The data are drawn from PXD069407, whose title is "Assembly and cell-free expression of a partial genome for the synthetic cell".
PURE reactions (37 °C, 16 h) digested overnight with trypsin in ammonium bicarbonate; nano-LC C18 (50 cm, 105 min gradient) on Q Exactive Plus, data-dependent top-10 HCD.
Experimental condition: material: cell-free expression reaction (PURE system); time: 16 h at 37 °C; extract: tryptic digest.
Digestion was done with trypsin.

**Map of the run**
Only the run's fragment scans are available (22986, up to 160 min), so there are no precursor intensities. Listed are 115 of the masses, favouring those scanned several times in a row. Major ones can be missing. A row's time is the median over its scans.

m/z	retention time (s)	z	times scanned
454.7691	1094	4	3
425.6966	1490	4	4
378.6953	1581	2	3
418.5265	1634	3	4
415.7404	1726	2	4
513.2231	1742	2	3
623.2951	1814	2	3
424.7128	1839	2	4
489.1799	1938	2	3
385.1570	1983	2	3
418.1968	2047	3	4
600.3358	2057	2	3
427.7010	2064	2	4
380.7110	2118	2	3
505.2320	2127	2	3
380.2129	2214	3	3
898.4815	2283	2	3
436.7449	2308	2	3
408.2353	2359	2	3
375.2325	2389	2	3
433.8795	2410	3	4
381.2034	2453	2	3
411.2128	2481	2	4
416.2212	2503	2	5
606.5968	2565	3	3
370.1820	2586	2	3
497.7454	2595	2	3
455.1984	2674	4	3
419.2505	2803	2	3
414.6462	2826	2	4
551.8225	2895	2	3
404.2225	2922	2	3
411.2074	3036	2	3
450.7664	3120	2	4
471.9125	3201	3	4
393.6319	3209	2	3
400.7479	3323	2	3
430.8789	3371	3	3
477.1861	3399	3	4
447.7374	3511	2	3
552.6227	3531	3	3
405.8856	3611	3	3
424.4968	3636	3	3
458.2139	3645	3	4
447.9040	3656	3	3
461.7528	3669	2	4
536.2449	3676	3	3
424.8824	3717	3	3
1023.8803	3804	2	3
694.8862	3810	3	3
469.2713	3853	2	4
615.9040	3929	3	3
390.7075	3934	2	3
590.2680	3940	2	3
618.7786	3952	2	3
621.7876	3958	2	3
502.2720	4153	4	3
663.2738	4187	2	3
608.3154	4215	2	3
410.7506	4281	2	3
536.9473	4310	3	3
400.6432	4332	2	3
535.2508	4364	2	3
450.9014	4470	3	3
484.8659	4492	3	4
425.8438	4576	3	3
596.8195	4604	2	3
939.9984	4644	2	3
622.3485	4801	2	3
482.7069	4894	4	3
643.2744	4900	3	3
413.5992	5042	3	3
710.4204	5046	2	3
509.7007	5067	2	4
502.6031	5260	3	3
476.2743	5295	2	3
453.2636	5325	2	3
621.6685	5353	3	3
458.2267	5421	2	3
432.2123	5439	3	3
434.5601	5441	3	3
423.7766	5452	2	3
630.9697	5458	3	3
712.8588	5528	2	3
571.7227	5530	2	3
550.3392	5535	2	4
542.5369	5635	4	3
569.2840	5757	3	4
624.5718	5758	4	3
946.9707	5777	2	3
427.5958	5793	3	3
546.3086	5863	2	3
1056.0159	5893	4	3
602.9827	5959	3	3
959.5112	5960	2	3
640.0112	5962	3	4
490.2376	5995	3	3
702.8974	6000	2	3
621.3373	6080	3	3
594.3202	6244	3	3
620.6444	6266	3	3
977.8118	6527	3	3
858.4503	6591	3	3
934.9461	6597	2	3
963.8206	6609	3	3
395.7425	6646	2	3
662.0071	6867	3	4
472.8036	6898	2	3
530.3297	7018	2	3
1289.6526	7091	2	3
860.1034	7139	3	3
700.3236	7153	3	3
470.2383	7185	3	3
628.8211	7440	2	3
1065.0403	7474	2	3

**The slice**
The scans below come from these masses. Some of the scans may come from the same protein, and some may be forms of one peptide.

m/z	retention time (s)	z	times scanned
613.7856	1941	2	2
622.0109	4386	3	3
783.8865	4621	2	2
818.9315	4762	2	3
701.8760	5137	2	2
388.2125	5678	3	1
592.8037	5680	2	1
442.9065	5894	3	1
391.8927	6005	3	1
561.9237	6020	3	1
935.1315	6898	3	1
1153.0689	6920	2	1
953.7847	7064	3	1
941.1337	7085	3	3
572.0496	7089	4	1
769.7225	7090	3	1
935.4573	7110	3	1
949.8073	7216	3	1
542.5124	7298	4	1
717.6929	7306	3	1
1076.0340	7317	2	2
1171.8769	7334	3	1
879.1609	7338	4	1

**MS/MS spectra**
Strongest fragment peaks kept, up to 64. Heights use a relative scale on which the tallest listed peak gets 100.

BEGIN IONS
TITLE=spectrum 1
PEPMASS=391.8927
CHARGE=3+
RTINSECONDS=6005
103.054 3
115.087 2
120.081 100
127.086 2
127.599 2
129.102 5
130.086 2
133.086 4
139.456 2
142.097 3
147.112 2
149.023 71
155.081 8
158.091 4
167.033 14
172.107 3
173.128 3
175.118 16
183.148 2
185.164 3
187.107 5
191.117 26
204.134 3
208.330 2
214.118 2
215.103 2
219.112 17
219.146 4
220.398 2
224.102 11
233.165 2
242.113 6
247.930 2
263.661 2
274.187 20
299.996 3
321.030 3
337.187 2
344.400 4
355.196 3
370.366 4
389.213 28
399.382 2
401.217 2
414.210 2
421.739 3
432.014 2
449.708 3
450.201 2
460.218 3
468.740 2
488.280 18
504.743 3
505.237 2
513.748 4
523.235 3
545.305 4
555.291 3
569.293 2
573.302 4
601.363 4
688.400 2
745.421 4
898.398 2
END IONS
Peak annotations:
| m/z | ion |
|---|---|
| 175.12 | y1 +R |
| 274.19 | y2 +V |
| 389.21 | y3 +D |
| 488.28 | y4 +V |
| 601.36 | y5 +L |
| 688.40 | y6 +S |
| 745.42 | y7 +G |
| 421.74 | y8++ +P |
| 219.11 | b2 +AF |
| 573.30 | b6 |
| 158.09 | y1-NH3 |
| 555.29 | b6-H2O |
| 191.12 | a2 |
| 545.31 | a6 |
| 127.09 | int PG-CO |
| 155.08 | int PG |
| 187.11 | int VD-CO |
| 215.10 | int VD |
| 224.10 | int PGS-H2O |
| 242.11 | int PGS |
| 355.20 | int LPGS |
| 569.29 | int PGSLVD |
| 120.08 | imm F |
First choice: AFLPGSLVDVR
Match probability: 99%

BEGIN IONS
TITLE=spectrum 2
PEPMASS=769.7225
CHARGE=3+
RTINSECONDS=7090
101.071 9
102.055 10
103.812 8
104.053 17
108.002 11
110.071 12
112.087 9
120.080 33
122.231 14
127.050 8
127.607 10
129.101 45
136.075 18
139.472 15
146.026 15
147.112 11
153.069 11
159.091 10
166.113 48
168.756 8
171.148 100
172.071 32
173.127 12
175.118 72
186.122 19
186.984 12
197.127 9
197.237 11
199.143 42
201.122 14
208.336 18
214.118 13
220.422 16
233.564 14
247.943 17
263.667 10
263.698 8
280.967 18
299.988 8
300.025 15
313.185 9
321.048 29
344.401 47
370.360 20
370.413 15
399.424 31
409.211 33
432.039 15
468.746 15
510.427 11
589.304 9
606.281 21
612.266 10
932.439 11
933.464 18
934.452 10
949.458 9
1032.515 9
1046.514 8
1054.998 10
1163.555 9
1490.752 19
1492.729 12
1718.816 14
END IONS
Peak annotations:
| m/z | ion |
|---|---|
| 175.12 | y1 +R |
| 166.11 | y2++ +R |
| 589.30 | y4 +EE |
| 409.21 | y6++ +ID |
| 932.44 | y7 +D |
| 1055.00 | y18++ |
| 199.14 | b2 +VV |
| 313.19 | b3 +N |
| 606.28 | b6 +VGD[+21.9819] |
| 933.46 | b9 +VVE |
| 1032.52 | b10 +V |
| 1163.56 | b11 +M |
| 1490.75 | b14 +VLD |
| 1046.51 | y18-NH3++ |
| 171.15 | a2 |
| 102.06 | imm E |
| 104.05 | imm M |
| 112.09 | imm R-NH3 |
First choice: VVNVGDVVEVMVLDIDEERR plus a sodium ion in place of a proton (+21.982 Da), site not determined
Match probability: 90%

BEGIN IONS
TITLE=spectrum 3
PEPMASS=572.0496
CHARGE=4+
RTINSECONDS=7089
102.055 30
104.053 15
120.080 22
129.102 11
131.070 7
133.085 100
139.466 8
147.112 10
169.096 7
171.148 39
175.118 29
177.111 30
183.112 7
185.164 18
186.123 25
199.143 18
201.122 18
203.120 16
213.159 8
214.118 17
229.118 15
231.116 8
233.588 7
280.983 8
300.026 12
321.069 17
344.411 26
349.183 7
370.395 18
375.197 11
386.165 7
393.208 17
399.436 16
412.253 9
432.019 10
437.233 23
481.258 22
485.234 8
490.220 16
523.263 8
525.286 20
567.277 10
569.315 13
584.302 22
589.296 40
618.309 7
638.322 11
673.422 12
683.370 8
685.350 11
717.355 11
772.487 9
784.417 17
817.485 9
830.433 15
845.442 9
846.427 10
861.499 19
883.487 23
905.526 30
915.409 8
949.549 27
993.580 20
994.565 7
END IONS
Against scan 2, this peptide measures about 21.98 Da lighter. Shared peaks include that scan's b2, y1 and y4. Shifted by that mass: scan 2's b6 to 584.30.
Peak annotations:
| m/z | ion |
|---|---|
| 175.12 | y1 +R |
| 589.30 | y4 +EER |
| 523.26 | y8++ |
| 349.18 | y8+++ |
| 638.32 | y10++ +MV |
| 199.14 | b2 +VV |
| 412.25 | b4 +NV |
| 584.30 | b6 +GD |
| 683.37 | b7 +V |
| 915.41 | y7-NH3 |
| 567.28 | b6-NH3 |
| 171.15 | a2 |
| 386.17 | int NVGD |
| 102.06 | imm E |
| 104.05 | imm M |
First choice: VVNVGDVVEVMVLDIDEERR
Match probability: 90%

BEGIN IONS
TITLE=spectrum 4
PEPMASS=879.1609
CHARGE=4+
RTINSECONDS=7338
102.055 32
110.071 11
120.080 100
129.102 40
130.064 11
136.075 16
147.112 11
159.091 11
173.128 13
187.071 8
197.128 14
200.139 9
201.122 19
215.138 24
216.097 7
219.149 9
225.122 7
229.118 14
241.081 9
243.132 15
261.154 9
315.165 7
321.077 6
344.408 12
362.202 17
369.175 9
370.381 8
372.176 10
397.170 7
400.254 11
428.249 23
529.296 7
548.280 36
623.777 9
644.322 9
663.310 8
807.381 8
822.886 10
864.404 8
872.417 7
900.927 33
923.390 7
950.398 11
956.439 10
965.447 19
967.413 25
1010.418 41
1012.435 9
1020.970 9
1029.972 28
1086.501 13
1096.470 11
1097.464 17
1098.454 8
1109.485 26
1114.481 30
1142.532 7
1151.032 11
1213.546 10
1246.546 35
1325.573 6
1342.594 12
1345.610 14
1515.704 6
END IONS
Peak annotations:
| m/z | ion |
|---|---|
| 147.11 | y1 +K |
| 261.15 | y2 +N |
| 362.20 | y3 +T |
| 548.28 | y4 +W |
| 663.31 | y5 +D |
| 923.39 | y7 +EM |
| 1010.42 | y8 +S |
| 1109.49 | y9 +V |
| 1246.55 | y10 +H |
| 623.78 | y10++ |
| 1345.61 | y11 +V |
| 1515.70 | y13 +GL |
| 822.89 | y14++ +E |
| 872.42 | y15++ +V |
| 900.93 | y16++ +G |
| 965.45 | y17++ +E |
| 1029.97 | y18++ +E |
| 1086.50 | y19++ +I |
| 1151.03 | y20++ +E |
| 201.12 | b2 +VT |
| 315.17 | b3 +N |
| 428.25 | b4 +L |
| 529.30 | b5 +T |
| 644.32 | b6 +D |
| 807.38 | b7 +Y |
| 864.40 | b8 +G |
| 967.41 | b9 +C |
| 1114.48 | b10 +F |
| 1213.55 | b11 +V |
| 1342.59 | b12 +E |
| 129.10 | y1-H2O |
| 956.44 | y17-H2O++ |
| 1020.97 | y18-H2O++ |
| 1096.47 | b10-H2O |
| 1097.46 | b10-NH3 |
| 1325.57 | b12-NH3 |
| 173.13 | a2 |
| 400.25 | a4 |
| 187.07 | int EG |
| 197.13 | int LT-H2O |
| 215.14 | int LT |
| 216.10 | int TN |
| 225.12 | int EI-H2O |
| 229.12 | int VE |
| 243.13 | int EI |
| 372.18 | int EIE |
| 102.06 | imm E |
| 110.07 | imm H |
| 120.08 | imm F |
| 136.08 | imm Y |
| 159.09 | imm W |
First choice: VTNLTDYGCFVEIEEGVEGLVHVSEMDWTNK
Match probability: 99%

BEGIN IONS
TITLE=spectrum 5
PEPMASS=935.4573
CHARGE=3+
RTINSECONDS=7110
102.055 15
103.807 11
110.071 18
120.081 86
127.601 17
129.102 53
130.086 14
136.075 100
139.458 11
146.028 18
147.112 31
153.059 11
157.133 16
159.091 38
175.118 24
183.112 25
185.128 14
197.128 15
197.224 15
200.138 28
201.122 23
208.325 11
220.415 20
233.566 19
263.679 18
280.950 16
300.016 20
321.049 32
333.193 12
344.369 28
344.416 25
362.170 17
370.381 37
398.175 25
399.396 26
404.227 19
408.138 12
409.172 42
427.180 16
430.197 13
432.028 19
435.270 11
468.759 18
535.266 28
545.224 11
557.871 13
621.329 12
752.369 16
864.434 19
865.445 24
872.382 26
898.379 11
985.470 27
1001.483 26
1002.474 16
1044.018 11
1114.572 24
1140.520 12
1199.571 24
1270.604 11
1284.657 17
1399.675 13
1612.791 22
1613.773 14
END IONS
Peak annotations:
| m/z | ion |
|---|---|
| 147.11 | y1 +K |
| 333.19 | y2 +W |
| 404.23 | y3 +A |
| 535.27 | y4 +M |
| 864.43 | y7 +ITD |
| 1001.48 | y8 +H |
| 1114.57 | y9 +L |
| 1284.66 | y11 +GL |
| 1399.68 | y12 +D |
| 1612.79 | y15 +GGV |
| 1044.02 | y19++ |
| 427.18 | b4 |
| 129.10 | y1-H2O |
| 130.09 | y1-NH3 |
| 409.17 | b4-H2O |
| 183.11 | a2 |
| 362.17 | int FVD |
| 110.07 | imm H |
| 120.08 | imm F |
| 136.08 | imm Y |
| 159.09 | imm W |
First choice: N[-17.0265]LTDYGAFVDLGGVDGLLHITDMAWK
Match probability: 35%

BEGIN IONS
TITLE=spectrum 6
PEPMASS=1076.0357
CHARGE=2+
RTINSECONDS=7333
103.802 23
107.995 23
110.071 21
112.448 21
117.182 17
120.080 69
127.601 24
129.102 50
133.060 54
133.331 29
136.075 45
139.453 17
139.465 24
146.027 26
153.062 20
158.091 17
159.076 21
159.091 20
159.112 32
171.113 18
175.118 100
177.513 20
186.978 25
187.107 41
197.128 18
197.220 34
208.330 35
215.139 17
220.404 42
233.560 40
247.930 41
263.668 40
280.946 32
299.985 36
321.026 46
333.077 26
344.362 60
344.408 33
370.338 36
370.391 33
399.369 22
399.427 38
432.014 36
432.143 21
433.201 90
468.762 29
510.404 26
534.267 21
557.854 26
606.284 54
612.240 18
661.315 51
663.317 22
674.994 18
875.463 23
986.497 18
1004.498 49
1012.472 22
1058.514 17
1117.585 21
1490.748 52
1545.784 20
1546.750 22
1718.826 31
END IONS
Peak annotations: no ion series assigned
First choice: not identified

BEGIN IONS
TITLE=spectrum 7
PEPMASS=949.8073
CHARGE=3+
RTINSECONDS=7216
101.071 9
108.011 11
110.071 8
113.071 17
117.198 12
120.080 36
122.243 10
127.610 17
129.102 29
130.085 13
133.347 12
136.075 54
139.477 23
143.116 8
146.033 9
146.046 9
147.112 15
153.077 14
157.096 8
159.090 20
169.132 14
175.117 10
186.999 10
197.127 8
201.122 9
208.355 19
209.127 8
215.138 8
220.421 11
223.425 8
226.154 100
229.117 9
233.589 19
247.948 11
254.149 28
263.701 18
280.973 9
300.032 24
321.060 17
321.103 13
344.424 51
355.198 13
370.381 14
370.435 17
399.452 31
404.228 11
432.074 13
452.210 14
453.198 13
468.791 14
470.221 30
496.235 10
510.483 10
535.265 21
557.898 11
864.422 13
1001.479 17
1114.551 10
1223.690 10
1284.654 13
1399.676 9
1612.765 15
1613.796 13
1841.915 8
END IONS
Peak annotations:
| m/z | ion |
|---|---|
| 147.11 | y1 +K |
| 404.23 | y3 +AW |
| 535.27 | y4 +M |
| 864.42 | y7 +ITD |
| 1001.48 | y8 +H |
| 1114.55 | y9 +L |
| 1284.65 | y11 +GL |
| 1399.68 | y12 +D |
| 254.15 | b2 +[+26.0157]-NL |
| 355.20 | b3 +T |
| 470.22 | b4 +D |
| 129.10 | y1-H2O |
| 130.09 | y1-NH3 |
| 452.21 | b4-H2O |
| 453.20 | b4-NH3 |
| 113.07 | a1 |
| 226.15 | a2 |
| 157.10 | int GV |
| 197.13 | int LT-H2O |
| 201.12 | int DL-CO |
| 215.14 | int LT |
| 229.12 | int DL |
| 110.07 | imm H |
| 120.08 | imm F |
| 136.08 | imm Y |
| 159.09 | imm W |
First choice: [+26.0157]-NLTDYGAFVDLGGVDGLLHITDMAWK
Match probability: 40%

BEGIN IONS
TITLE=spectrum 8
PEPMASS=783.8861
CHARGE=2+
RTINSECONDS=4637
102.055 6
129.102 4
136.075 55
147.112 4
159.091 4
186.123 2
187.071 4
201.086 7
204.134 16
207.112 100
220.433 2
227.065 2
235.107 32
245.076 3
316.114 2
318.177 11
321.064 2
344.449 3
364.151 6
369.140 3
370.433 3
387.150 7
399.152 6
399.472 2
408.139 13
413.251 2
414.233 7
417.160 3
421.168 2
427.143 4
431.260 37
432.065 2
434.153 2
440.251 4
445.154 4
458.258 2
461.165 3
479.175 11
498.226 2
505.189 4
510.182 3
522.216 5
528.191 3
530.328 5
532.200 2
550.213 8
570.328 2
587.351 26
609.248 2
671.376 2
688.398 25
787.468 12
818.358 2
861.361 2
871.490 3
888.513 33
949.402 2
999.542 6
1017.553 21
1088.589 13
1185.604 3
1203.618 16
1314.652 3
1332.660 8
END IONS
Peak annotations:
| m/z | ion |
|---|---|
| 147.11 | y1 +K |
| 204.13 | y2 +G |
| 318.18 | y3 +N |
| 431.26 | y4 +I |
| 530.33 | y5 +V |
| 587.35 | y6 +G |
| 688.40 | y7 +T |
| 787.47 | y8 +V |
| 888.51 | y9 +T |
| 1017.55 | y10 +E |
| 1088.59 | y11 +A |
| 1203.62 | y12 +D |
| 1332.66 | y13 +E |
| 235.11 | b2 +AY |
| 364.15 | b3 +E |
| 479.18 | b4 +D |
| 550.21 | b5 +A |
| 129.10 | y1-H2O |
| 186.12 | y2-H2O |
| 413.25 | y4-H2O |
| 414.23 | y4-NH3 |
| 570.33 | y6-NH3 |
| 671.38 | y7-NH3 |
| 871.49 | y9-NH3 |
| 999.54 | y10-H2O |
| 1185.60 | y12-H2O |
| 1314.65 | y13-H2O |
| 461.17 | b4-H2O |
| 532.20 | b5-H2O |
| 861.36 | b8-H2O |
| 207.11 | a2 |
| 522.22 | a5 |
| 187.07 | int DA |
| 201.09 | int AE |
| 227.07 | int ED-H2O |
| 245.08 | int ED |
| 316.11 | int EDA |
| 408.14 | int YED |
| 417.16 | int DAET |
| 445.15 | int EDAE |
| 102.06 | imm E |
| 136.08 | imm Y |
First choice: AYEDAETVTGVINGK
Match probability: 99%

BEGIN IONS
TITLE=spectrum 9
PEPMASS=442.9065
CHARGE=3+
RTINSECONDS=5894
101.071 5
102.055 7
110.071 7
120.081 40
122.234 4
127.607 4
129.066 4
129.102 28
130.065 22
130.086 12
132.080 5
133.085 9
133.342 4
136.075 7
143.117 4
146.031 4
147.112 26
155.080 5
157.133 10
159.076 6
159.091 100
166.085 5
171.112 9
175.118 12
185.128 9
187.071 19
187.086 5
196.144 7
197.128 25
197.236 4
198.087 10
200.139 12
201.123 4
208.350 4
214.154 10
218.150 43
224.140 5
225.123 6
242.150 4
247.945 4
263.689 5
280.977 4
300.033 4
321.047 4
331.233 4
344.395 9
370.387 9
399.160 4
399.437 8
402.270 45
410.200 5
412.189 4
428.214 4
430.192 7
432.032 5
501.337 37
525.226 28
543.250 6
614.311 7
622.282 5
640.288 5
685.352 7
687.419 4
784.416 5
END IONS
Peak annotations:
| m/z | ion |
|---|---|
| 147.11 | y1 +K |
| 218.15 | y2 +A |
| 331.23 | y3 +I |
| 402.27 | y4 +A |
| 501.34 | y5 +V |
| 687.42 | y6 +W |
| 242.15 | b2 +QL |
| 428.21 | b4 +GE |
| 640.29 | b6 +DP |
| 129.10 | y1-H2O |
| 130.09 | y1-NH3 |
| 200.14 | y2-H2O |
| 201.12 | y2-NH3 |
| 224.14 | b2-H2O |
| 225.12 | b2-NH3 |
| 410.20 | b4-H2O |
| 525.23 | b5-H2O |
| 622.28 | b6-H2O |
| 101.07 | a1 |
| 214.15 | a2 |
| 143.12 | int LG-CO |
| 157.13 | int AI-CO |
| 159.08 | int GE-CO |
| 171.11 | int LG |
| 185.13 | int AI |
| 187.07 | int GE |
| 102.06 | imm E |
| 159.09 | imm W |
First choice: QLGEDPWVAIAK
Match probability: 99%

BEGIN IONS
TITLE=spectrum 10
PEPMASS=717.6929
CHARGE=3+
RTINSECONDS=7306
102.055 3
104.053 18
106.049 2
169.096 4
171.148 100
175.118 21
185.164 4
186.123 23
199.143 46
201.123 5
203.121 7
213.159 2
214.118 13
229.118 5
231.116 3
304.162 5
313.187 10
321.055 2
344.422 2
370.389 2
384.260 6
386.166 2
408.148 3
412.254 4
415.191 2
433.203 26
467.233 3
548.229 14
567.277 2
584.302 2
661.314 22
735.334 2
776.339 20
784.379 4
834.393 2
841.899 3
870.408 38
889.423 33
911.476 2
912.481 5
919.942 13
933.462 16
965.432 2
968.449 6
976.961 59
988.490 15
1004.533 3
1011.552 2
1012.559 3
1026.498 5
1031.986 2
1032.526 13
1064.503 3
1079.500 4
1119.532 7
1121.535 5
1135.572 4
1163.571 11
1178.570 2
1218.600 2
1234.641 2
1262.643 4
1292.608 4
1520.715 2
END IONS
Compared with scan 2, the neutral mass is about 156.09 Da lighter. Recurring here: that scan's b2, b3, b9, b10, b11 and y1. Shifted by that mass, divided by the ion's charge: scan 2's y7 to 776.34 (y6 here), y18++ to 976.96 (y17++ here).
Peak annotations:
| m/z | ion |
|---|---|
| 175.12 | y1 +R |
| 304.16 | y2 +E |
| 433.20 | y3 +E |
| 548.23 | y4 +D |
| 661.31 | y5 +I |
| 776.34 | y6 +D |
| 889.42 | y7 +L |
| 988.49 | y8 +V |
| 1119.53 | y9 +M |
| 1218.60 | y10 +V |
| 784.38 | y13++ +VVE[+21.9819] |
| 841.90 | y14++ +D |
| 870.41 | y15++ +G |
| 919.94 | y16++ +V |
| 976.96 | y17++ +N |
| 1026.50 | y18++ +V |
| 199.14 | b2 +VV |
| 313.19 | b3 +N |
| 412.25 | b4 +V |
| 584.30 | b6 +GD |
| 933.46 | b9 +VVE[+21.9819] |
| 1032.53 | b10 +V |
| 1163.57 | b11 +M |
| 1262.64 | b12 +V |
| 415.19 | y3-H2O |
| 968.45 | y17-NH3++ |
| 567.28 | b6-NH3 |
| 171.15 | a2 |
| 384.26 | a4 |
| 1004.53 | a10 |
| 1135.57 | a11 |
| 1234.64 | a12 |
| 185.16 | int VL-CO |
| 186.12 | int VN-CO |
| 201.12 | int LD-CO |
| 203.12 | int VM-CO |
| 213.16 | int VL |
| 214.12 | int VN |
| 229.12 | int LD |
| 231.12 | int VM |
| 386.17 | int NVGD |
| 102.06 | imm E |
| 104.05 | imm M |
First choice: VVNVGDVVEVMVLDIDEER with a sodium ion in place of a proton (+21.982 Da); the site is not settled
Match probability: 90%

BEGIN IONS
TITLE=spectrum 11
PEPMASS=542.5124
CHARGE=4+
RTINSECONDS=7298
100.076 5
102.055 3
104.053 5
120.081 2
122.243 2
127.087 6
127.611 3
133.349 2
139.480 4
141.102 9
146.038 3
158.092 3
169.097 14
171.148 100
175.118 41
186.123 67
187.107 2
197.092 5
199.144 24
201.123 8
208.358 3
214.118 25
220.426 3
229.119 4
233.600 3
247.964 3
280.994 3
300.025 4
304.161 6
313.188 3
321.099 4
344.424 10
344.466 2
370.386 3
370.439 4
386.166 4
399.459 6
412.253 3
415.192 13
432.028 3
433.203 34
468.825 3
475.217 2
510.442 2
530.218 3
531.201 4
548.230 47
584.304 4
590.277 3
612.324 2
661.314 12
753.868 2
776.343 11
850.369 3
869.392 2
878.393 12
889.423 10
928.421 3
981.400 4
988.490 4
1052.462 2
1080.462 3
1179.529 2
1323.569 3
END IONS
Compared with scan 10, the neutral mass is about 15.96 Da heavier. Shared peaks include that scan's y1, y2, y3, y4, y5, y6, y7 and y8. Shifted by that mass, divided by the ion's charge: scan 10's b11 to 1179.53, y15++ to 878.39.
Peak annotations:
| m/z | ion |
|---|---|
| 175.12 | y1 +R |
| 304.16 | y2 +E |
| 433.20 | y3 +E |
| 548.23 | y4 +D |
| 661.31 | y5 +I |
| 776.34 | y6 +D |
| 889.42 | y7 +L |
| 988.49 | y8 +V |
| 878.39 | y15++ |
| 199.14 | b2 +VV |
| 313.19 | b3 +N |
| 412.25 | b4 +V |
| 584.30 | b6 +GD |
| 1179.53 | b11 |
| 158.09 | y1-NH3 |
| 415.19 | y3-H2O |
| 530.22 | y4-H2O |
| 531.20 | y4-NH3 |
| 869.39 | y15-H2O++ |
| 171.15 | a2 |
| 186.12 | int VN-CO |
| 201.12 | int LD-CO |
| 214.12 | int VN |
| 229.12 | int LD |
| 386.17 | int NVGD |
| 102.06 | imm E |
| 104.05 | imm M |
First choice: VVNVGDVVEVMVLDIDEER with a calcium ion in place of two protons (+37.947 Da) (unlocalised)
Match probability: 90%

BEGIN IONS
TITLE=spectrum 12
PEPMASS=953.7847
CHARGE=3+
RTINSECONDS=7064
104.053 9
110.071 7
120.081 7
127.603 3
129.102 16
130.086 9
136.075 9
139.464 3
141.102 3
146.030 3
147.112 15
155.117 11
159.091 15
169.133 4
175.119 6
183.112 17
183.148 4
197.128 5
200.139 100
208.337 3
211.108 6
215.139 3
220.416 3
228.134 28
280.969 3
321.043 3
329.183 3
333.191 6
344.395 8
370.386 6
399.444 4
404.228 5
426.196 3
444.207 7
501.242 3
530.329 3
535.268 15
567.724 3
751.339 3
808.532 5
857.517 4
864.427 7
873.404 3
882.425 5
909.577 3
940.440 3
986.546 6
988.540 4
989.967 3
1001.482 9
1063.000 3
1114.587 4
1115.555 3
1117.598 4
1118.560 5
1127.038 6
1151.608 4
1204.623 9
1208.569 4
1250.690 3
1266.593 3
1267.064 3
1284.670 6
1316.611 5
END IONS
Peak annotations:
| m/z | ion |
|---|---|
| 147.11 | y1 +K |
| 333.19 | y2 +W |
| 404.23 | y3 +A |
| 535.27 | y4 +M |
| 751.34 | y6 +TD |
| 864.43 | y7 +I |
| 1001.48 | y8 +H |
| 501.24 | y8++ |
| 1284.67 | y11 +GLL |
| 882.43 | y16++ |
| 1063.00 | y19++ +FVD |
| 1127.04 | y21++ +GA |
| 1208.57 | y22++ +Y |
| 1316.61 | y24++ +TD |
| 228.13 | b2 +NL |
| 329.18 | b3 +T |
| 444.21 | b4 +D |
| 1266.59 | b12 |
| 129.10 | y1-H2O |
| 130.09 | y1-NH3 |
| 211.11 | b2-NH3 |
| 426.20 | b4-H2O |
| 200.14 | a2 |
| 197.13 | int LT-H2O |
| 215.14 | int LT |
| 104.05 | imm M |
| 110.07 | imm H |
| 120.08 | imm F |
| 136.08 | imm Y |
| 159.09 | imm W |
First choice: NLTDYGAFVDLGGVDGLLHITDMAWK with a calcium ion in place of two protons (+37.947 Da); the site is not settled
Match probability: 90%

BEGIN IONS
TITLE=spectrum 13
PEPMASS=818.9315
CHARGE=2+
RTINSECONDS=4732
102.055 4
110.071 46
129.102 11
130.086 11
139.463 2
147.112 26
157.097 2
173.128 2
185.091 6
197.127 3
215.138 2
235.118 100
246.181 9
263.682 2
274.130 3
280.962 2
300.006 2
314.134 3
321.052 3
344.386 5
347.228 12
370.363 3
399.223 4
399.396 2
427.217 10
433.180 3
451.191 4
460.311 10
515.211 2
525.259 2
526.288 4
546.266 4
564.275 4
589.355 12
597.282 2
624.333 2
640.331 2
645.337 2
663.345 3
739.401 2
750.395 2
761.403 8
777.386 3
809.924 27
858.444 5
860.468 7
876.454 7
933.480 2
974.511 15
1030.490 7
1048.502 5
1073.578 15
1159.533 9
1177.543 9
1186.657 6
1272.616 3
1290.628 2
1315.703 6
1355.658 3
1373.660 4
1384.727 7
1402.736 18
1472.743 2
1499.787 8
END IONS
Peak annotations:
| m/z | ion |
|---|---|
| 147.11 | y1 +K |
| 246.18 | y2 +V |
| 347.23 | y3 +T |
| 460.31 | y4 +I |
| 589.36 | y5 +E |
| 761.40 | y7 +GD |
| 860.47 | y8 +V |
| 974.51 | y9 +N |
| 1073.58 | y10 +V |
| 1186.66 | y11 +I |
| 1315.70 | y12 +E |
| 1402.74 | y13 +S |
| 1499.79 | y14 +P |
| 750.40 | y14++ |
| 235.12 | b2 +HP |
| 451.19 | b4 +SE |
| 564.28 | b5 +I |
| 663.35 | b6 +V |
| 777.39 | b7 +N |
| 876.45 | b8 +V |
| 933.48 | b9 +G |
| 1048.50 | b10 +D |
| 1177.54 | b11 +E |
| 1290.63 | b12 +I |
| 129.10 | y1-H2O |
| 130.09 | y1-NH3 |
| 1384.73 | y13-H2O |
| 433.18 | b4-H2O |
| 546.27 | b5-H2O |
| 645.34 | b6-H2O |
| 858.44 | b8-H2O |
| 1030.49 | b10-H2O |
| 1159.53 | b11-H2O |
| 1272.62 | b12-H2O |
| 1373.66 | b13-H2O |
| 1472.74 | b14-H2O |
| 809.92 | precursor-H2O++ |
| 157.10 | int VG |
| 185.09 | int PS |
| 197.13 | int IT-H2O |
| 215.14 | int IT |
| 314.13 | int PSE |
| 427.22 | int PSEI |
| 526.29 | int PSEIV |
| 640.33 | int PSEIVN |
| 102.06 | imm E |
| 110.07 | imm H |
First choice: HPSEIVNVGDEITVK
Match probability: 99%

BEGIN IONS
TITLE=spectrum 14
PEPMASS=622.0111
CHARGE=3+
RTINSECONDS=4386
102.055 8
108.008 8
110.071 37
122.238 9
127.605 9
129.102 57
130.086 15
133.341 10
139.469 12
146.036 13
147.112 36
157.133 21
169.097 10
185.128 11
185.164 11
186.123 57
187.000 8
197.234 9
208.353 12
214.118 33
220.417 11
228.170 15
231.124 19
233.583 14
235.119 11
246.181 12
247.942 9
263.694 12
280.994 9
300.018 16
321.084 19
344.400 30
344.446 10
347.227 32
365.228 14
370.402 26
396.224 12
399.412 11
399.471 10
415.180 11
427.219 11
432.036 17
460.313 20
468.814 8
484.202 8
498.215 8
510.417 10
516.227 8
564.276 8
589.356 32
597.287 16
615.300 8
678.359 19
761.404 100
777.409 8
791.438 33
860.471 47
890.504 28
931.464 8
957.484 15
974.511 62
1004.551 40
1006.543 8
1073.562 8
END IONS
Compared with scan 13, the neutral mass is about 227.16 Da heavier. Recurring here: that scan's y1, y2, y3, y4, y5, y7, y8 and y9. Moved by the same mass: that scan's b4 to 678.36 (b6 here), b5 to 791.44 (b7 here), b6 to 890.50 (b8 here), b7 to 1004.55 (b9 here).
Peak annotations:
| m/z | ion |
|---|---|
| 147.11 | y1 +K |
| 246.18 | y2 +V |
| 347.23 | y3 +T |
| 460.31 | y4 +I |
| 589.36 | y5 +E |
| 761.40 | y7 +GD |
| 860.47 | y8 +V |
| 974.51 | y9 +N |
| 228.17 | b2 +VK |
| 365.23 | b3 +H |
| 678.36 | b6 +PSE |
| 791.44 | b7 +I |
| 396.22 | b7++ |
| 890.50 | b8 +V |
| 1004.55 | b9 +N |
| 129.10 | y1-H2O |
| 130.09 | y1-NH3 |
| 957.48 | y9-NH3 |
| 186.12 | int VN-CO |
| 214.12 | int VN |
| 235.12 | int HP |
| 415.18 | int GDEI |
| 427.22 | int PSEI |
| 102.06 | imm E |
| 110.07 | imm H |
First choice: VKHPSEIVNVGDEITVK
Match probability: 99%

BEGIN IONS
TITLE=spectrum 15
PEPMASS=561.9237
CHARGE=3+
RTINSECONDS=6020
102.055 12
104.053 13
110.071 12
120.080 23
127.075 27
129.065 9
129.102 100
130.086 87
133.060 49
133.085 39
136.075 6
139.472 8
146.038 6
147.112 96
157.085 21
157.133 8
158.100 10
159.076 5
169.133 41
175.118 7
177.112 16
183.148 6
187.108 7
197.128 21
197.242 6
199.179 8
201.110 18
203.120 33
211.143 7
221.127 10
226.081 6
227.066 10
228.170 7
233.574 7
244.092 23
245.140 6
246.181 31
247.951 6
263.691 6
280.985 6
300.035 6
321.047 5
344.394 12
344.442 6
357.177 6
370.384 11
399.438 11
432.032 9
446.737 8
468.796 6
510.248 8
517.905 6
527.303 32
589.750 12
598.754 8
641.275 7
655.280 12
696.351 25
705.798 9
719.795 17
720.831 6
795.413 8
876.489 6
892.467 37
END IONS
Peak annotations:
| m/z | ion |
|---|---|
| 147.11 | y1 +K |
| 246.18 | y2 +V |
| 720.83 | y12++ |
| 244.09 | b2 +DQ |
| 357.18 | b3 +L |
| 129.10 | y1-H2O |
| 130.09 | y1-NH3 |
| 228.17 | y2-H2O |
| 598.75 | y10-H2O++ |
| 655.28 | y11-H2O++ |
| 226.08 | b2-H2O |
| 227.07 | b2-NH3 |
| 102.06 | imm E |
| 104.05 | imm M |
First choice: DQLLENLQEGMEVK and a calcium ion in place of two protons (+37.947 Da), position not fixed by the fragments
Match probability: 40%

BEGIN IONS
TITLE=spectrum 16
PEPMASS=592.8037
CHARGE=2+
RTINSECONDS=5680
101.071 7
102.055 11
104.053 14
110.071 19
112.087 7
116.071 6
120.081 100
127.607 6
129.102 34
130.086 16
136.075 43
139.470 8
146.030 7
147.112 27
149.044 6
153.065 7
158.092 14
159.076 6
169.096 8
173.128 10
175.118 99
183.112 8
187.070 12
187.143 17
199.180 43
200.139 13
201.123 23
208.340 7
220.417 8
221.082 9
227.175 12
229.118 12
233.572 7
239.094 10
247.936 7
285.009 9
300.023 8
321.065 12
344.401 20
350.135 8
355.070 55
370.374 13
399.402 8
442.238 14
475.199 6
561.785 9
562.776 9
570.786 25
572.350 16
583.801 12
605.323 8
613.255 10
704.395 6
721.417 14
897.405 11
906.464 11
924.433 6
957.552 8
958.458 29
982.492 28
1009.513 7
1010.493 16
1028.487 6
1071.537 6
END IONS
Peak annotations: no ion series assigned
First choice: no confident match

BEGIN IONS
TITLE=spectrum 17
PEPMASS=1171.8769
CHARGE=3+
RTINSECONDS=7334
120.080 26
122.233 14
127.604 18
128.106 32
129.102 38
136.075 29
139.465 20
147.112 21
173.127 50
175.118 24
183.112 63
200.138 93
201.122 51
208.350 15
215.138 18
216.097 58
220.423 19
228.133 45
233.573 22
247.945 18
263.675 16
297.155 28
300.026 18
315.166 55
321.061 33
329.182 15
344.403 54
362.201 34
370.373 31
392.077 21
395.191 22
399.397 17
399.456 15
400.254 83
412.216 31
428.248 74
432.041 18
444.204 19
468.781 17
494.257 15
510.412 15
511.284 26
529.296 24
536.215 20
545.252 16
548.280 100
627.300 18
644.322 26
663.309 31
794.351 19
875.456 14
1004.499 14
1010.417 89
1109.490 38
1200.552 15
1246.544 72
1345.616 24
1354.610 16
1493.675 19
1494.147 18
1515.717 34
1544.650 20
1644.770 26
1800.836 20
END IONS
The same neutral mass as scan 4, at another charge and at about the same time. Shared peaks include that scan's y3, y4, y5, y8, y9, y10, y11 and y13.
Peak annotations:
| m/z | ion |
|---|---|
| 147.11 | y1 +K |
| 362.20 | y3 +TN |
| 548.28 | y4 +W |
| 663.31 | y5 +D |
| 794.35 | y6 +M |
| 1010.42 | y8 +SE |
| 1109.49 | y9 +V |
| 1246.54 | y10 +H |
| 1345.62 | y11 +V |
| 1515.72 | y13 +GL |
| 1644.77 | y14 +E |
| 1800.84 | y16 +GV |
| 201.12 | b2 +VT |
| 315.17 | b3 +N |
| 428.25 | b4 +L |
| 529.30 | b5 +T |
| 644.32 | b6 +D |
| 129.10 | y1-H2O |
| 183.11 | b2-H2O |
| 297.16 | b3-H2O |
| 511.28 | b5-H2O |
| 627.30 | b6-NH3 |
| 173.13 | a2 |
| 400.25 | a4 |
| 200.14 | int NL-CO |
| 215.14 | int LT |
| 216.10 | int TN |
| 228.13 | int NL |
| 329.18 | int TNL |
| 444.20 | int NLTD |
| 120.08 | imm F |
| 136.08 | imm Y |
First choice: VTNLTDYGCFVEIEEGVEGLVHVSEMDWTNK
Match probability: 99%

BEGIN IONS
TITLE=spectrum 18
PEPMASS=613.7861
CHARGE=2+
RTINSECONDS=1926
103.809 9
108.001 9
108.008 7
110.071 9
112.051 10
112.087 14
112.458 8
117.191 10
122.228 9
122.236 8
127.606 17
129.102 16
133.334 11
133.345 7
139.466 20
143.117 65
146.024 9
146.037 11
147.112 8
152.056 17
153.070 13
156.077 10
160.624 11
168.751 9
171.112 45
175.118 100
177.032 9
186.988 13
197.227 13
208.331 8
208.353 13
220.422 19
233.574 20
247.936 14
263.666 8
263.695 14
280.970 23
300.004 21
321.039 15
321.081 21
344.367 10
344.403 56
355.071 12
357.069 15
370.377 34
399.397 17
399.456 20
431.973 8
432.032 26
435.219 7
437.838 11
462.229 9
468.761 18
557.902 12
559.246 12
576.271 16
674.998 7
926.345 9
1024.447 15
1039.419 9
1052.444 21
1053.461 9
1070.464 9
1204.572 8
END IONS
Peak annotations:
| m/z | ion |
|---|---|
| 175.12 | y1 +R |
| 462.23 | y4 +SAE |
| 576.27 | y5 +N |
| 171.11 | b2 +AV |
| 435.22 | b4 +IE[+21.9819] |
| 1052.44 | b10 |
| 559.25 | y5-NH3 |
| 926.35 | y8-NH3 |
| 1039.42 | y9-NH3 |
| 143.12 | a2 |
| 1024.45 | a10 |
| 112.09 | imm R-NH3 |
First choice: AVIESENSAER with a sodium ion in place of a proton (+21.982 Da) (unlocalised)
Match probability: 90%

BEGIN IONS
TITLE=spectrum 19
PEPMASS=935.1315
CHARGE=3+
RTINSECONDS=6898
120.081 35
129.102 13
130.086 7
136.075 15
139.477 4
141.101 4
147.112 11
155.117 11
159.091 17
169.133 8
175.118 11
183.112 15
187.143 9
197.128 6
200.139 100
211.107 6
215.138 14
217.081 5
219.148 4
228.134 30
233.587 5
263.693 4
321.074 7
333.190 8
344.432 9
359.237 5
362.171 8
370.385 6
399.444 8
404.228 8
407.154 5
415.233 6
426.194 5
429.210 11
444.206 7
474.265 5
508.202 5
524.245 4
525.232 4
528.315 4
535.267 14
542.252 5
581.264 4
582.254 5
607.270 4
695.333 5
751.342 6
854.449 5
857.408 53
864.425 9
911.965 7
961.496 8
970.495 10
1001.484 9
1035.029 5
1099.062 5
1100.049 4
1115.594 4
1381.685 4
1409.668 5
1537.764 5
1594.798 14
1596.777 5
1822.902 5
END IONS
Compared with scan 12, this peptide measures about 55.96 Da lighter. Recurring here: that scan's b4, y1, y2, y3, y4, y6, y7 and y8. Moved by the same mass, divided by the ion's charge: that scan's y16++ to 854.45, y19++ to 1035.03, y21++ to 1099.06.
Peak annotations:
| m/z | ion |
|---|---|
| 147.11 | y1 +K |
| 333.19 | y2 +W |
| 404.23 | y3 +A |
| 535.27 | y4 +M |
| 751.34 | y6 +TD |
| 864.43 | y7 +I |
| 1001.48 | y8 +H |
| 1381.69 | y12 |
| 1537.76 | y14 +GV |
| 1594.80 | y15 +G |
| 854.45 | y16++ +L |
| 1822.90 | y17 +D |
| 911.97 | y17++ |
| 961.50 | y18++ +V |
| 1035.03 | y19++ +F |
| 1099.06 | y21++ +GA |
| 228.13 | b2 +NL |
| 444.21 | b4 +TD |
| 607.27 | b5 +Y |
| 129.10 | y1-H2O |
| 130.09 | y1-NH3 |
| 211.11 | b2-NH3 |
| 426.19 | b4-H2O |
| 200.14 | a2 |
| 187.14 | int LT-CO |
| 197.13 | int LT-H2O |
| 215.14 | int LT |
| 217.08 | int TD |
| 362.17 | int FVD |
| 407.15 | int DYGA |
| 120.08 | imm F |
| 136.08 | imm Y |
| 159.09 | imm W |
First choice: NLTDYGAFVDLGGVD[-18.0106]GLLHITDMAWK
Match probability: 85%

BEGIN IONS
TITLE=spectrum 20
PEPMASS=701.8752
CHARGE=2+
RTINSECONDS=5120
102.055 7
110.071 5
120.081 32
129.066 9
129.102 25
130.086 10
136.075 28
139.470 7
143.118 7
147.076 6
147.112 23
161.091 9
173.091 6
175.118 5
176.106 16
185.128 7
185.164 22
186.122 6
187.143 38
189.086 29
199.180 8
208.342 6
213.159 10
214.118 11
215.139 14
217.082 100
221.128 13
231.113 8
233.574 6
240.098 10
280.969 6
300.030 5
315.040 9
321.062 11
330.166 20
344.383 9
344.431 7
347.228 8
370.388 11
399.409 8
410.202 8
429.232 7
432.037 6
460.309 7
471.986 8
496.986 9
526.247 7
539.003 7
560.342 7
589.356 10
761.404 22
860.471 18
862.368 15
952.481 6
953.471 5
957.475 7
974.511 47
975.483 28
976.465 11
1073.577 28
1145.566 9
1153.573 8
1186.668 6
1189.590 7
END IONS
Compared with scan 13, this peptide measures about 234.11 Da lighter. Shared peaks include scan 13's y3, y4, y5, y7, y8, y9, y10 and y11. Shifted by that mass: that scan's b4 to 217.08 (b2 here), b5 to 330.17 (b3 here), b6 to 429.23 (b4 here).
Peak annotations:
| m/z | ion |
|---|---|
| 147.11 | y1 +K |
| 347.23 | y3 +TV |
| 460.31 | y4 +I |
| 589.36 | y5 +E |
| 761.40 | y7 +GD |
| 860.47 | y8 +V |
| 974.51 | y9 +N |
| 1073.58 | y10 +V |
| 1186.67 | y11 +I |
| 217.08 | b2 +SE |
| 330.17 | b3 +I |
| 429.23 | b4 +V |
| 129.10 | y1-H2O |
| 130.09 | y1-NH3 |
| 957.48 | y9-NH3 |
| 526.25 | b5-NH3 |
| 189.09 | a2 |
| 185.16 | int IV-CO |
| 186.12 | int VN-CO |
| 187.14 | int IT-CO |
| 213.16 | int IV |
| 214.12 | int VN |
| 215.14 | int IT |
| 102.06 | imm E |
First choice: SEIVNVGDEITVK
Match probability: 99%

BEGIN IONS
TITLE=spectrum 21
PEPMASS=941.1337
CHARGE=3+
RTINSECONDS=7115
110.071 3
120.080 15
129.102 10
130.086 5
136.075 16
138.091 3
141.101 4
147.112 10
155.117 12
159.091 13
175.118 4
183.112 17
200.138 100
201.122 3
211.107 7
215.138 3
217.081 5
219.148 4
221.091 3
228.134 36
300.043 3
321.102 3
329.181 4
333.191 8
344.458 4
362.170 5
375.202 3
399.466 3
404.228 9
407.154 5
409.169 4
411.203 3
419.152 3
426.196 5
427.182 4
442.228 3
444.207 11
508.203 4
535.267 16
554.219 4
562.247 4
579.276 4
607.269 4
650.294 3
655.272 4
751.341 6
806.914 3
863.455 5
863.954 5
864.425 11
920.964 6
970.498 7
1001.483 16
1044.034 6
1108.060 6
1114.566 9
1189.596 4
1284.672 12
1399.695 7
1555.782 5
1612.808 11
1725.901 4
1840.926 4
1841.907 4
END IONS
Against scan 19, the neutral mass is about 18.01 Da heavier. The peaks in common include that scan's b5, y1, y2, y3, y4, y6, y7 and y8. Moved by the same mass, divided by the ion's charge: that scan's y12 to 1399.70, y14 to 1555.78, y15 to 1612.81, y16++ to 863.46, y17 to 1840.93.
Peak annotations:
| m/z | ion |
|---|---|
| 147.11 | y1 +K |
| 333.19 | y2 +W |
| 404.23 | y3 +A |
| 535.27 | y4 +M |
| 650.29 | y5 +D |
| 751.34 | y6 +T |
| 864.43 | y7 +I |
| 1001.48 | y8 +H |
| 1114.57 | y9 +L |
| 1284.67 | y11 +GL |
| 1399.70 | y12 +D |
| 1555.78 | y14 +GV |
| 1612.81 | y15 +G |
| 806.91 | y15++ |
| 1725.90 | y16 +L |
| 863.46 | y16++ |
| 1840.93 | y17 +D |
| 920.96 | y17++ |
| 970.50 | y18++ +V |
| 1044.03 | y19++ +F |
| 1108.06 | y21++ +GA |
| 1189.60 | y22++ +Y |
| 228.13 | b2 +NL |
| 329.18 | b3 +T |
| 444.21 | b4 +D |
| 607.27 | b5 +Y |
| 129.10 | y1-H2O |
| 130.09 | y1-NH3 |
| 211.11 | b2-NH3 |
| 426.20 | b4-H2O |
| 427.18 | b4-NH3 |
| 200.14 | a2 |
| 579.28 | a5 |
| 215.14 | int LT |
| 217.08 | int TD |
| 221.09 | int YG |
| 362.17 | int FVD |
| 375.20 | int GAFV |
| 407.15 | int DYGA |
| 110.07 | imm H |
| 120.08 | imm F |
| 136.08 | imm Y |
| 159.09 | imm W |
| 863.95 | y16++ M+1 |
First choice: NLTDYGAFVDLGGVDGLLHITDMAWK
Match probability: 99%

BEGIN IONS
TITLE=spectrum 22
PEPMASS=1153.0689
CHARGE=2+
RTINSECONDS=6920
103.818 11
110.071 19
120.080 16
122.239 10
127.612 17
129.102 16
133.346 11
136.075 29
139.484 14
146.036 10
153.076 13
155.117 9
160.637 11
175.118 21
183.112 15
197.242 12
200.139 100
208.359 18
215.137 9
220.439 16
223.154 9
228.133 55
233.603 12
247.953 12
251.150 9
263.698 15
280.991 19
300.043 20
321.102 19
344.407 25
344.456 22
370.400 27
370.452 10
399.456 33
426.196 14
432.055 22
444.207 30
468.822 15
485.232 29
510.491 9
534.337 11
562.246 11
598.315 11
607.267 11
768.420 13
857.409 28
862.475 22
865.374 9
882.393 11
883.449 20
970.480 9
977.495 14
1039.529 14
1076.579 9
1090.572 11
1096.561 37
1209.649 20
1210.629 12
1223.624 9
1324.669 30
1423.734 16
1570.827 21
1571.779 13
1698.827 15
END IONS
Against scan 21, the neutral mass is about 516.26 Da lighter. Recurring here: that scan's b2, b4 and b5. Moved by the same mass: scan 21's y8 to 485.23 (y4 here), y9 to 598.32 (y5 here), y11 to 768.42 (y7 here), y12 to 883.45 (y8 here), y14 to 1039.53 (y10 here).
Peak annotations:
| m/z | ion |
|---|---|
| 485.23 | y4 |
| 598.32 | y5 +L |
| 768.42 | y7 +GL |
| 883.45 | y8 +D |
| 1039.53 | y10 +GV |
| 1096.56 | y11 +G |
| 1209.65 | y12 +L |
| 1324.67 | y13 +D |
| 1423.73 | y14 +V |
| 228.13 | b2 +NL |
| 444.21 | b4 +TD |
| 607.27 | b5 +Y |
| 882.39 | b8 +GAF |
| 426.20 | b4-H2O |
| 865.37 | b8-NH3 |
| 970.48 | b19-H2O++ |
| 200.14 | a2 |
| 215.14 | int LT |
| 223.15 | int LH-CO |
| 251.15 | int LH |
| 110.07 | imm H |
| 120.08 | imm F |
| 136.08 | imm Y |
First choice: NLTDYGAFVDLGGVDGLLHITD
Match probability: 99%

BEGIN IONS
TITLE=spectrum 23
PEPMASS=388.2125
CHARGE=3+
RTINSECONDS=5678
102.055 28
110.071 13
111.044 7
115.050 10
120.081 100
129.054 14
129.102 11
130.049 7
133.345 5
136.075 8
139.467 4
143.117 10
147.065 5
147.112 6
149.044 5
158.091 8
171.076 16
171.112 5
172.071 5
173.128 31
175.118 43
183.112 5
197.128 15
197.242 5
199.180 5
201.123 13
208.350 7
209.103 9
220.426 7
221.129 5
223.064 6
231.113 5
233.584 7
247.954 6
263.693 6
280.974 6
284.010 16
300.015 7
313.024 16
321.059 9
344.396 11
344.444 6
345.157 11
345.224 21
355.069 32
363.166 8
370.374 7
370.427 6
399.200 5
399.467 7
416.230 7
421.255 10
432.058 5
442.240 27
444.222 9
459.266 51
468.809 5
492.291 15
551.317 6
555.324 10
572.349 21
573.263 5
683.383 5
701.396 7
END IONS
Peak annotations:
| m/z | ion |
|---|---|
| 175.12 | y1 +R |
| 345.22 | y3 +GI |
| 459.27 | y4 +N |
| 572.35 | y5 +L |
| 701.40 | y6 +E |
| 115.05 | b2 +GG |
| 363.17 | b4 +FT |
| 158.09 | y1-NH3 |
| 442.24 | y4-NH3 |
| 555.32 | y5-NH3 |
| 683.38 | y6-H2O |
| 345.16 | b4-H2O |
| 444.22 | b5-H2O |
| 573.26 | b6-H2O |
| 143.12 | int GI-CO |
| 171.11 | int GI |
| 172.07 | int NG |
| 173.13 | int TV-CO |
| 183.11 | int TV-H2O |
| 201.12 | int TV |
| 102.06 | imm E |
| 120.08 | imm F |
First choice: GGFTVELNGIR
Match probability: 99%

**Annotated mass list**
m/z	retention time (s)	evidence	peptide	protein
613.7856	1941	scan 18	AVIESENSAER and a sodium ion in place of a proton (+21.982 Da), position not fixed by the fragments	rpsA
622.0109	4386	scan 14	VKHPSEIVNVGDEITVK	rpsA
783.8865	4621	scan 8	AYEDAETVTGVINGK	rpsA
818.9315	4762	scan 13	HPSEIVNVGDEITVK	rpsA
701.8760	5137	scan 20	SEIVNVGDEITVK	rpsA
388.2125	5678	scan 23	GGFTVELNGIR	rpsA
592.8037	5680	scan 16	unlabelled	-
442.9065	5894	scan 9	QLGEDPWVAIAK	rpsA
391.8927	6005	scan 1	AFLPGSLVDVR	rpsA
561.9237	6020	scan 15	DQLLENLQEGMEVK plus a calcium ion in place of two protons (+37.947 Da), site not determined (only a guess)	rpsA, if the peptide is right
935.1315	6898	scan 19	NLTDYGAFVDLGGVD[-18.0106]GLLHITDMAWK	rpsA
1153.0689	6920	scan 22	NLTDYGAFVDLGGVDGLLHITD	rpsA
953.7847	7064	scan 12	NLTDYGAFVDLGGVDGLLHITDMAWK with a calcium ion in place of two protons (+37.947 Da); the site is not settled	rpsA
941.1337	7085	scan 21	NLTDYGAFVDLGGVDGLLHITDMAWK	rpsA
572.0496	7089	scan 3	VVNVGDVVEVMVLDIDEERR	rpsA
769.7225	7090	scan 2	VVNVGDVVEVMVLDIDEERR, carrying a sodium ion in place of a proton (+21.982 Da) at an undetermined site	rpsA
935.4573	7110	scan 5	N[-17.0265]LTDYGAFVDLGGVDGLLHITDMAWK (only a guess)	rpsA, if the peptide is right
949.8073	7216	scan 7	[+26.0157]-NLTDYGAFVDLGGVDGLLHITDMAWK (only a guess)	rpsA, if the peptide is right
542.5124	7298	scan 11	VVNVGDVVEVMVLDIDEER with a calcium ion in place of two protons (+37.947 Da) (unlocalised)	rpsA
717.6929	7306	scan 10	VVNVGDVVEVMVLDIDEER with a sodium ion in place of a proton (+21.982 Da); the site is not settled	rpsA
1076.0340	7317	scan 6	unlabelled	-
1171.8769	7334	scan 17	VTNLTDYGCFVEIEEGVEGLVHVSEMDWTNK	rpsA
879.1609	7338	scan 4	VTNLTDYGCFVEIEEGVEGLVHVSEMDWTNK	rpsA

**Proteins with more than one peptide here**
- Scans 1, 2, 3, 4, 8, 9, 10, 11, 12, 13, 14, 17, 18, 19, 20, 21, 22 and 23: 13 peptides of Small ribosomal subunit protein bS1 (rpsA, P0AG69, Escherichia coli). These scans cover residues 101-115, 118-139, 172-182, 201-226, 228-244, 261-272, 284-314 and 321-340 of its 557 residues. Scans 5, 7 and 15 may belong here too.